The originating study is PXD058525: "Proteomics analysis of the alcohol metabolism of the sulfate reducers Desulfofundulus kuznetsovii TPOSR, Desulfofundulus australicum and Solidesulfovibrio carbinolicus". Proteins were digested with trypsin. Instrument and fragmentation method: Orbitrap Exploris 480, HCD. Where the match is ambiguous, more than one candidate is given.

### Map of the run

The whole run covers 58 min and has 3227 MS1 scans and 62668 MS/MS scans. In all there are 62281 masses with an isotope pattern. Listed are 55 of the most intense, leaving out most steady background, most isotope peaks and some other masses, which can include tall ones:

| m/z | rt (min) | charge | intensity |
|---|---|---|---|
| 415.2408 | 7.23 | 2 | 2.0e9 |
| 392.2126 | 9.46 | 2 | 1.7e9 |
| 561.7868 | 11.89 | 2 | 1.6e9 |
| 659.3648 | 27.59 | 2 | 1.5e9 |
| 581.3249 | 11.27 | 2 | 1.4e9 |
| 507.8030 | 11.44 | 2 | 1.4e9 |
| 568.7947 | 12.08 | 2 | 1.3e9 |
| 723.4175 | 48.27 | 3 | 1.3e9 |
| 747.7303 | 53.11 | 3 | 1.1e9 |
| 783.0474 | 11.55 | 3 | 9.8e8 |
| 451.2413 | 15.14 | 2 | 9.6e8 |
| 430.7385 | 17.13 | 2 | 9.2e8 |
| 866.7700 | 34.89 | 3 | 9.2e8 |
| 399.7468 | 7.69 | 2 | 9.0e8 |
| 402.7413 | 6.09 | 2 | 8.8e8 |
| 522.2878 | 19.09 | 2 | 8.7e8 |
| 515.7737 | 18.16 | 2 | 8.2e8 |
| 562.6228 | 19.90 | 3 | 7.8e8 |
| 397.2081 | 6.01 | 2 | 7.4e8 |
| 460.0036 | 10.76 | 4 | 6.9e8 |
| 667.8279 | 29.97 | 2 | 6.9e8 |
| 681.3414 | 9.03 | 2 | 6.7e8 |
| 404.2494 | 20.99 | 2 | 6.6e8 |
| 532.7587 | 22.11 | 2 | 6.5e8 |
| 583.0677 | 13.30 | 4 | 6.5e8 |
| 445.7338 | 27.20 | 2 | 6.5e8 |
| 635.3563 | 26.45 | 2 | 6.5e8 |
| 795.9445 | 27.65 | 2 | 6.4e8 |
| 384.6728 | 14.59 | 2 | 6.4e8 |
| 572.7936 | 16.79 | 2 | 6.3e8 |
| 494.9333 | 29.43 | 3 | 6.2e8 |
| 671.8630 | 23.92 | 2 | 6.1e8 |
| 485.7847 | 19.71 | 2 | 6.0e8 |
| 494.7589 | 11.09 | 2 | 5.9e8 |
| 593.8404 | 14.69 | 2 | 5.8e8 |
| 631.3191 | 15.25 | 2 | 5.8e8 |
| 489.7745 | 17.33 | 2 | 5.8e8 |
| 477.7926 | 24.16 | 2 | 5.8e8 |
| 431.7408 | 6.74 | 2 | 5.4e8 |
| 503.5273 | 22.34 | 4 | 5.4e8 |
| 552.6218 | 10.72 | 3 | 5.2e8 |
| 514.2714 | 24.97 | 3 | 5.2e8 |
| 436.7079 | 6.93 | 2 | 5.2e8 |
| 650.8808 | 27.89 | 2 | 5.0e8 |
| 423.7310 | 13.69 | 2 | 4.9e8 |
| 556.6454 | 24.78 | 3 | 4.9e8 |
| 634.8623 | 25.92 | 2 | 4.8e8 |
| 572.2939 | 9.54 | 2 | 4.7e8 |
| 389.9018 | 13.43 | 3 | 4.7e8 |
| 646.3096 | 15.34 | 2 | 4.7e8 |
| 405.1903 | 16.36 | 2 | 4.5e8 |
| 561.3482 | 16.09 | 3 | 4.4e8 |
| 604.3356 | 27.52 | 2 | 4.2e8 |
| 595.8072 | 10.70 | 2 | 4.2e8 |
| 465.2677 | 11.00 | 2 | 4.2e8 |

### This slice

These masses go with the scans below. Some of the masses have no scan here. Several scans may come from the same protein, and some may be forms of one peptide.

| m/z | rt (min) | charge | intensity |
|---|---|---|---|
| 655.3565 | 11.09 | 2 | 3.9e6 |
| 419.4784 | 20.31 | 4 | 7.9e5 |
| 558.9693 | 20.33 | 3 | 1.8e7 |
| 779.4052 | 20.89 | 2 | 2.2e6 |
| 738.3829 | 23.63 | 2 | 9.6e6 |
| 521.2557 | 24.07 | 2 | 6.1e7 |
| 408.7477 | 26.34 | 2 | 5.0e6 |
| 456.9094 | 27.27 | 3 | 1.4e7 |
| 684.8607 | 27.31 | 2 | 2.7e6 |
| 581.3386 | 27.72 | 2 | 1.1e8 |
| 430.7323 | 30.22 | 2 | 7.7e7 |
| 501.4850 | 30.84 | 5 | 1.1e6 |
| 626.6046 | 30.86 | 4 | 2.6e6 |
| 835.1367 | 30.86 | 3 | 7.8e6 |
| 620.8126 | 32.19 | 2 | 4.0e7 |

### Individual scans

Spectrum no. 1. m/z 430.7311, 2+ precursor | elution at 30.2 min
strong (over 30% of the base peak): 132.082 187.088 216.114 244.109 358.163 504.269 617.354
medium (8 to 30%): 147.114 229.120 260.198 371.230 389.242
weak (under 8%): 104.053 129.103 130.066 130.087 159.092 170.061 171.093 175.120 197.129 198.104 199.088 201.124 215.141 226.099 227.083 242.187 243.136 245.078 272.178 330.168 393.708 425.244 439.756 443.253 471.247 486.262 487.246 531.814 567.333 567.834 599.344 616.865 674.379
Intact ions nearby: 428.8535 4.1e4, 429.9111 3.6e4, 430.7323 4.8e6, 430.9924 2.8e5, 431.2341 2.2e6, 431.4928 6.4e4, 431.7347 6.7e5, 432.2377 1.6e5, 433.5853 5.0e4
Peptide call: GWLDEIK 0.99
Fragment assignments: y1-18 129.103, y1-17 130.087, y1 147.114, imm(W) 159.092, int(LD-28) 201.124, int(EI-28) 215.141, a2 216.114, b2-18 226.099, int(LD) 229.120, y2-18 242.187, int(EI) 243.136, b2 244.109, int(DE) 245.078, y2 260.198, int(LDE) 358.163, y3-18 371.230, y3 389.242, y6-17^2 393.708, int(LDEI) 471.247, y4-18 486.262, y4-17 487.246, y4 504.269, y5-18 599.344, y5 617.354

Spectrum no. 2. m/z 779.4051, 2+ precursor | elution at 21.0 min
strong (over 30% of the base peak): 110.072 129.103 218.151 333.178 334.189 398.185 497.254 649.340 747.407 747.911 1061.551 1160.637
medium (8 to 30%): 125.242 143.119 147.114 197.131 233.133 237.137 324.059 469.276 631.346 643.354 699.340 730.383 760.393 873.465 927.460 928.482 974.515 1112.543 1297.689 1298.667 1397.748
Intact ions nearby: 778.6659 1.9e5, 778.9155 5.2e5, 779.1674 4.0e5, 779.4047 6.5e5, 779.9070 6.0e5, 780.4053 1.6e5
Peptide call: M[Oxidation]LHVSTIEGQLDAK 0.99
Fragment assignments: imm(H) 110.072, y1-18 129.103, y1 147.114, b2-64 197.131, y2 218.151, a2 233.133, int(HV) 237.137, y3 333.178, b3-64 334.189, b3 398.185, b4 497.254, y6 631.346, y12^2 649.340, precursor-64^2 747.407, precursor-64^2 M+1 747.911, y7 760.393, y8 873.465, b8 927.460, y9 974.515, y10 1061.551, b10 1112.543, y11 1160.637, y12 1297.689

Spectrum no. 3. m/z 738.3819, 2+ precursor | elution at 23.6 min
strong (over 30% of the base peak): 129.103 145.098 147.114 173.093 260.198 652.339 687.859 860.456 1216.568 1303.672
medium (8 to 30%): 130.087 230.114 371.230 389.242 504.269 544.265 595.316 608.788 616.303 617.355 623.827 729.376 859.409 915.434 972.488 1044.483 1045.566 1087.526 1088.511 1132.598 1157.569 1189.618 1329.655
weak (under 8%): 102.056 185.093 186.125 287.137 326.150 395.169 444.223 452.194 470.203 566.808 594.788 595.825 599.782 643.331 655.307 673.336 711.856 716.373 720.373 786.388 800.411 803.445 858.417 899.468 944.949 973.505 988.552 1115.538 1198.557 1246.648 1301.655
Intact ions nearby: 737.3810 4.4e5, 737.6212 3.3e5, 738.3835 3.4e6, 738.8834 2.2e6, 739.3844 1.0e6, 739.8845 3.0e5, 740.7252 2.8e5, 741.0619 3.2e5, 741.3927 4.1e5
Relative to scan 1, the neutral mass is about 615.30 Da heavier. Shared peaks include that scan's y1, y2, y3, y4 and y5. Moved by the same mass: scan 1's b2 to 859.409 (b10 here).
Peptide call: TAGGGSGKGWLDEIK 0.99
Fragment assignments: imm(E) 102.056, y1-18 129.103, y1-17 130.087, a2 145.098, y1 147.114, b2 173.093, int(GK) 186.125, b3 230.114, y2 260.198, b4 287.137, b5-18 326.150, y3-18 371.230, y3 389.242, b7-18 470.203, y4 504.269, b12^2 544.265, y10^2 566.808, y11^2 595.316, b13-18^2 599.782, b13^2 608.788, b8 616.303, y5 617.355, y12^2 623.827, y13-18^2 643.331, y13^2 652.339, b9 673.336, y14^2 687.859, precursor-18^2 729.376, y6 803.445, b10 859.409, y7 860.456, b11 972.488, y8 988.552, y9 1045.566, b12 1087.526, y10 1132.598, y11 1189.618, b13-18 1198.557, b13 1216.568, y12 1246.648, a14 1301.655, y13 1303.672, b14 1329.655

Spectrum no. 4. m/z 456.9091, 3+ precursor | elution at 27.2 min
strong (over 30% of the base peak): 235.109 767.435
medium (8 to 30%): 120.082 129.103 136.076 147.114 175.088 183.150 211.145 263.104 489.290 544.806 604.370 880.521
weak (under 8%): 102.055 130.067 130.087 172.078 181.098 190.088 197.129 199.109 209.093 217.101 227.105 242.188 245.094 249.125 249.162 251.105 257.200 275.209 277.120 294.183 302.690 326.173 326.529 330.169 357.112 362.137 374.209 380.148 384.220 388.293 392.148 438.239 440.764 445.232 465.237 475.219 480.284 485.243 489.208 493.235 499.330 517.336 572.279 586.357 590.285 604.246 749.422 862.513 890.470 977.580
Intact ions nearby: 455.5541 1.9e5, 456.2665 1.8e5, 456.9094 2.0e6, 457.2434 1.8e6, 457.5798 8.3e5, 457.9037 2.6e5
Peptide call: DFEPLYSELKK 0.99
Fragment assignments: imm(E) 102.055, imm(F) 120.082, y1-18 129.103, y1-17 130.087, imm(Y) 136.076, y1 147.114, int(PL-28) 183.150, int(EP-28) 199.109, int(EP-18) 209.093, int(PL) 211.145, int(EP) 227.105, a2 235.109, int(LK) 242.188, b2-18 245.094, int(FE-28) 249.125, int(YS) 251.105, y2-18 257.200, b2 263.104, y2 275.209, int(FE) 277.120, y5^2 302.690, y8^3 326.529, int(SEL) 330.169, int(YSE-18) 362.137, int(PLY) 374.209, int(YSE) 380.148, y6^2 384.220, y3 388.293, b3 392.148, y7^2 440.764, y8-18^2 480.284, b4 489.208, y8^2 489.290, int(LYSE) 493.235, y4-18 499.330, y4 517.336, y9-18^2 544.806, y5-18 586.357, int(PLYSE) 590.285, y5 604.370, y6-18 749.422, y6 767.435, y7-18 862.513, y7 880.521, y8 977.580

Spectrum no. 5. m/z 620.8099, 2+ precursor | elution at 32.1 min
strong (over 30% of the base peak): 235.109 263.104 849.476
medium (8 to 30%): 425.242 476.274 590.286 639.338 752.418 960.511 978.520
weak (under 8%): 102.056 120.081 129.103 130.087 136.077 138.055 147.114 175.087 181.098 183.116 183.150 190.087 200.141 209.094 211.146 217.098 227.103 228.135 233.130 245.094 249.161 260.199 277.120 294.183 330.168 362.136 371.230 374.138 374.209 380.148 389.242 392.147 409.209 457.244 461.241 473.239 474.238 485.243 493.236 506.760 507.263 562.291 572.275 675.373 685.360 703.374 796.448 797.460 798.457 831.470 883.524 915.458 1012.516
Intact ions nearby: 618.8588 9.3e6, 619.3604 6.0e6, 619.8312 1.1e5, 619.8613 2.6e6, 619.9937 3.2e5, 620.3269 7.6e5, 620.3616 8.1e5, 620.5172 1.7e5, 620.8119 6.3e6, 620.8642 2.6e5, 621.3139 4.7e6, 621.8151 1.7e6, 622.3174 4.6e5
Compared with scan 4, the neutral mass is about 128.10 Da lighter. Shared peaks include that scan's b2, b3 and y1. Moved by the same mass: that scan's y3 to 260.199 (y2 here), y4 to 389.242 (y3 here), y5 to 476.274 (y4 here), y6 to 639.338 (y5 here), y7 to 752.418 (y6 here).
Peptide call: DFEPLYSELK 0.99
Fragment assignments: imm(E) 102.056, imm(F) 120.081, y1-18 129.103, y1-17 130.087, imm(Y) 136.077, y1 147.114, int(PL-28) 183.150, int(EP-18) 209.094, int(PL) 211.146, int(EP) 227.103, a2 235.109, b2-18 245.094, y2 260.199, b2 263.104, int(FE) 277.120, int(SEL) 330.168, int(YSE-18) 362.136, y3-18 371.230, b3-18 374.138, int(PLY) 374.209, int(YSE) 380.148, y3 389.242, b3 392.147, y7^2 425.242, int(PLYS) 461.241, y4 476.274, int(LYSE) 493.236, int(PLYSE) 590.286, y5 639.338, int(PLYSEL) 703.374, y6 752.418, y7-18 831.470, y7 849.476, y8-18 960.511, y8 978.520

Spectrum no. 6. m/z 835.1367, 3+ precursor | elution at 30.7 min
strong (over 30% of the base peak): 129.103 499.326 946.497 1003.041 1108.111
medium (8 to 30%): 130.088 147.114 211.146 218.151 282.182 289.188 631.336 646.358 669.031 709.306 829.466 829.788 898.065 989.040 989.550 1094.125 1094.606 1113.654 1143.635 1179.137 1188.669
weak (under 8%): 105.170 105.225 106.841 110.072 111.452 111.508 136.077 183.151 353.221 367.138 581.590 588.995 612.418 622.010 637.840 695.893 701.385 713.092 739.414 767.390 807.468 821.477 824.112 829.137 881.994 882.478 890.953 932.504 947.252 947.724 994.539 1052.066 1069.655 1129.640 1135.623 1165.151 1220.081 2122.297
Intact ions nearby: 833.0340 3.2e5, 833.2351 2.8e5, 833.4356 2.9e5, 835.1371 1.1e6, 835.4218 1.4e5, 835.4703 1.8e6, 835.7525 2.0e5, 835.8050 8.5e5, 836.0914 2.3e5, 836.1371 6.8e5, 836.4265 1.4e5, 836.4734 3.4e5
Peptide call: HGGDRADLTIVRVPGAFEIPLAAK 0.90
Fragment assignments: imm(H) 110.072, y1-18 129.103, y1-17 130.088, y1 147.114, int(IP-28) 183.151, int(IP) 211.146, y2 218.151, int(PLA) 282.182, y3 289.188, int(PLAA) 353.221, b4 367.138, y5 499.326, y6 612.418, b12-17^2 637.840, b12^2 646.358, b13^2 695.893, b7 709.306, precursor-18^3 829.137, precursor-17^3 829.466, y17^2 898.065, b18^2 946.497, b19-17^2 994.539, b19^2 1003.041, b21^2 1108.111, y11 1113.654, b22^2 1143.635, b23^2 1179.137

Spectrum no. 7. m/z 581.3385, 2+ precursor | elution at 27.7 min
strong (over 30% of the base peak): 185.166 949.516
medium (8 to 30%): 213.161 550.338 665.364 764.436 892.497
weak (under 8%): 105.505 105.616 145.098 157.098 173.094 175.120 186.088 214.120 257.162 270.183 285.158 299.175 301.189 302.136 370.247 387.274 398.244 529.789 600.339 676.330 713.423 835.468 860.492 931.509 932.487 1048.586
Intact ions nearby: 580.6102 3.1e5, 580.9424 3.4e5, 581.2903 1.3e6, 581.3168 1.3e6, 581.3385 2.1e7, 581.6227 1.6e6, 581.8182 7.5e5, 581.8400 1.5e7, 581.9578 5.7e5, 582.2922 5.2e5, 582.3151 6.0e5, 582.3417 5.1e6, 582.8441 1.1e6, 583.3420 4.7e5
Peptide call: LVGGAVDYLVR 0.99
Fragment assignments: int(VG) 157.098, y1 175.120, a2 185.166, int(GGA) 186.088, b2 213.161, int(VGG) 214.120, y2-17 257.162, b3 270.183, int(VGGA) 285.158, y3-17 370.247, y3 387.274, b5 398.244, y4 550.338, y5 665.364, y6 764.436, y7 835.468, y8 892.497, y9-18 931.509, y9-17 932.487, y9 949.516, y10 1048.586
Another precursor seems to contribute: TAEFLADIPGK [z=2] - b2 173.094, y3 301.189, b3 302.136, y6 600.339, y7 713.423, y8 860.492

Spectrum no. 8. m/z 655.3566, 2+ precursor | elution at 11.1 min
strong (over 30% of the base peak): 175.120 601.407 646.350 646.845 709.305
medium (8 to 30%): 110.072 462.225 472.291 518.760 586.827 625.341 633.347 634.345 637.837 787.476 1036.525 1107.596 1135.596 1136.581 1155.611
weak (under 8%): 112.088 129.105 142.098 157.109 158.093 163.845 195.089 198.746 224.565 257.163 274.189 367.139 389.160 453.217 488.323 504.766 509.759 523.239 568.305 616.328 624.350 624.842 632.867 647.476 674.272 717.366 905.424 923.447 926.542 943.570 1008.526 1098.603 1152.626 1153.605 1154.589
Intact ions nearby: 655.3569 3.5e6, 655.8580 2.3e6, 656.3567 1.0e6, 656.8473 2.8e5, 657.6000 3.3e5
Peptide call: HGGDRADLTIVR 0.99
Fragment assignments: imm(H) 110.072, imm(R-17) 112.088, y1-18 157.109, y1-17 158.093, y1 175.120, b2 195.089, y2-17 257.163, y2 274.189, b4 367.139, b9-18^2 453.217, b9^2 462.225, y8^2 472.291, y4 488.323, b10-18^2 509.759, b10^2 518.760, b5 523.239, b11^2 568.305, y11^2 586.827, y5 601.407, precursor-18^2 646.350, precursor-17^2 646.845, b7 709.305, y7 787.476, b9-18 905.424, b9 923.447, y8-17 926.542, y8 943.570, a10 1008.526, b10 1036.525, y10-17 1098.603, a11 1107.596, b11 1135.596, y11-17 1155.611

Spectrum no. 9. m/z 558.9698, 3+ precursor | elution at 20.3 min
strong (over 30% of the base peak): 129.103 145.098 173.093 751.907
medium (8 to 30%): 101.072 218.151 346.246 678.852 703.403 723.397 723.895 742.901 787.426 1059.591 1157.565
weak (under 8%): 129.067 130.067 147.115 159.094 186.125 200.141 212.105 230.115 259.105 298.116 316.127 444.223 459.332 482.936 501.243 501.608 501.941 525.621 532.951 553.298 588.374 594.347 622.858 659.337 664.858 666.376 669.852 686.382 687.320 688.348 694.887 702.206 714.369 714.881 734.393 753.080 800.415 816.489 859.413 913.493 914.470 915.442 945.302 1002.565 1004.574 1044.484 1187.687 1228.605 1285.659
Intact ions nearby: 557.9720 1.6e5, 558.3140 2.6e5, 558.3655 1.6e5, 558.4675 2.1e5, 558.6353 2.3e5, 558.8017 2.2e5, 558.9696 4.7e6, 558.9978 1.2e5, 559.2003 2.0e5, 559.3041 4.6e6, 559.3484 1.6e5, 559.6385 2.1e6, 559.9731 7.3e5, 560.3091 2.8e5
Compared with scan 3, this peptide measures about 199.14 Da heavier. The peaks in common include scan 3's b2, b3, b10 and y1. Shifted by that mass: scan 3's y2 to 459.332 (y4 here), y3 to 588.374 (y5 here), y4 to 703.403 (y6 here), y5 to 816.489 (y7 here), y6 to 1002.565 (y8 here).
Peptide call: TAGGGSGKGWLDEIKAK 0.99
Fragment assignments: int(AG-28) 101.072, int(AG) 129.067, y1-18 129.103, a2 145.098, y1 147.115, imm(W) 159.094, b2 173.093, int(GK) 186.125, y2-18 200.141, b3-18 212.105, y2 218.151, b3 230.115, int(GGGS) 259.105, y3 346.246, y4 459.332, y15^3 501.608, y15^3 M+1 501.941, precursor-17^3 553.298, y5 588.374, y10^2 594.347, y11^2 622.858, y12^2 666.376, y6-17 686.382, y13^2 694.887, y6 703.403, y14-17^2 714.881, y14^2 723.397, y14^2 M+1 723.895, y15-18^2 742.901, y15^2 751.907, y16^2 787.426, y7 816.489, b10 859.413, y8 1002.565, y9 1059.591, y10 1187.687

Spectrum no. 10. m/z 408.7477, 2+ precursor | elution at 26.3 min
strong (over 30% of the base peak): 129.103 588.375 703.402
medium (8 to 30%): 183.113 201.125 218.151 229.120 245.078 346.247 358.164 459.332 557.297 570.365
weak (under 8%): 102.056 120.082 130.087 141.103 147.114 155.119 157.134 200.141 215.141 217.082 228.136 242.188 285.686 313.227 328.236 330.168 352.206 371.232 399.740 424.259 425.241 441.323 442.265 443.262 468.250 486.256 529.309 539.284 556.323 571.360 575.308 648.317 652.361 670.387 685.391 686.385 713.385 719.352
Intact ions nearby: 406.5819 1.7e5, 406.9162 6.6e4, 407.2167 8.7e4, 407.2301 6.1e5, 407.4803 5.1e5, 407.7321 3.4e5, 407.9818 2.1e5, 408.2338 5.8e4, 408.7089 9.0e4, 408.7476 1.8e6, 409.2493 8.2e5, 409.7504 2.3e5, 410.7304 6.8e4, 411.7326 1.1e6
Against scan 9, this peptide measures about 858.41 Da lighter. Shared peaks include that scan's y1, y2, y3, y4, y5 and y6.
Peptide call: LDEIKAK 0.98
Fragment assignments: imm(E) 102.056, y1-18 129.103, y1-17 130.087, y1 147.114, y2-18 200.141, a2 201.125, int(DE-28) 217.082, y2 218.151, b2 229.120, int(IK) 242.188, int(DE) 245.078, y5-18^2 285.686, int(IKA) 313.227, y3-18 328.236, a3 330.168, y3 346.247, y6^2 352.206, b3 358.164, int(EIK) 371.232, precursor-18^2 399.740, y4-18 441.323, int(EIKA) 442.265, y4 459.332, int(DEIK) 486.256, y5-18 570.365, y5 588.375, b6 670.387, y6-18 685.391, y6 703.402

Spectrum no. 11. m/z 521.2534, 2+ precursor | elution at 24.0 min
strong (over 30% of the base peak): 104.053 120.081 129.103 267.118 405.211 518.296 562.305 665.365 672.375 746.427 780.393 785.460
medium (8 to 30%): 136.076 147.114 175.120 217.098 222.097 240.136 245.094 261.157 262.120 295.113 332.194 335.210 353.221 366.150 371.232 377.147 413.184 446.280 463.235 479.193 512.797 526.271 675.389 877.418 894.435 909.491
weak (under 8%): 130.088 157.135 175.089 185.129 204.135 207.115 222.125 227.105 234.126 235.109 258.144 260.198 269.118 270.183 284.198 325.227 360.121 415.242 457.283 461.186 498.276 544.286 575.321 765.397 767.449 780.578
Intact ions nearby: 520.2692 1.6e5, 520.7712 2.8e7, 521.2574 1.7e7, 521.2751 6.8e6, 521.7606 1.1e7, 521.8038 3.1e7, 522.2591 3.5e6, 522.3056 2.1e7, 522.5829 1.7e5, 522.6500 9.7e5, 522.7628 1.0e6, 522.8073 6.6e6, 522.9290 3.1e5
Peptide call: FNDFITER 0.90
Fragment assignments: imm(F) 120.081, y1 175.120, a2 234.126, b2-17 245.094, b2 262.120, b3-17 360.121, b3 377.147, y3 405.211, y4 518.296, y5 665.365, y6 780.393, y7-17 877.418, y7 894.435
Another precursor seems to contribute: MYAIVMAGGK [z=2] - y1 147.114, y2 204.135, y3 261.157, b2 295.113, y4 332.194, b3 366.150, y5 463.235, y6 562.305, y7 675.389, y8 746.427, y9 909.491

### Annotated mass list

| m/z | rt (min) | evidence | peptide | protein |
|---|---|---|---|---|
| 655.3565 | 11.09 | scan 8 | HGGDRADLTIVR | ribH |
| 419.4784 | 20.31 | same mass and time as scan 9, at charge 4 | TAGGGSGKGWLDEIKAK | YfdX protein (A0A4P6HNT1) |
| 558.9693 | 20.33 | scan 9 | TAGGGSGKGWLDEIKAK | YfdX protein (A0A4P6HNT1) |
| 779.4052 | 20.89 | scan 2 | M[Oxidation]LHVSTIEGQLDAK | ribH |
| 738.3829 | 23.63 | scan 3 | TAGGGSGKGWLDEIK | YfdX protein (A0A4P6HNT1) |
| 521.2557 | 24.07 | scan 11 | FNDFITER | ribH |
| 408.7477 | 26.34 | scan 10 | LDEIKAK | YfdX protein (A0A4P6HNT1) |
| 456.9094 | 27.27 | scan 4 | DFEPLYSELKK | YfdX protein (A0A4P6HNT1) |
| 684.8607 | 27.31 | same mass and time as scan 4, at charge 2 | DFEPLYSELKK | YfdX protein (A0A4P6HNT1) |
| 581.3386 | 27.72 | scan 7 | LVGGAVDYLVR | ribH |
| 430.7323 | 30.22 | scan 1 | GWLDEIK | YfdX protein (A0A4P6HNT1) |
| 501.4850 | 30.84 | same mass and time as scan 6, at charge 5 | HGGDRADLTIVRVPGAFEIPLAAK | ribH |
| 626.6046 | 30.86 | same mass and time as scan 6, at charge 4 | HGGDRADLTIVRVPGAFEIPLAAK | ribH |
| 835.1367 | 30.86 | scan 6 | HGGDRADLTIVRVPGAFEIPLAAK | ribH |
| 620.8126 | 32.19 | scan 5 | DFEPLYSELK | YfdX protein (A0A4P6HNT1) |

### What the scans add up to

- Scans 1, 3, 4, 5, 9 and 10: 6 peptides of YfdX protein (C3Y92_06060, A0A4P6HNT1, Solidesulfovibrio carbinolicus). These scans cover residues 259-269 and 274-290 of its 295 residues.
- Scans 2, 6, 7, 8 and 11: 5 peptides of 6,7-dimethyl-8-ribityllumazine synthase (ribH, A0A4P6I4W3, Solidesulfovibrio carbinolicus). These scans cover residues 1-14 and 25-67 of its 156 residues.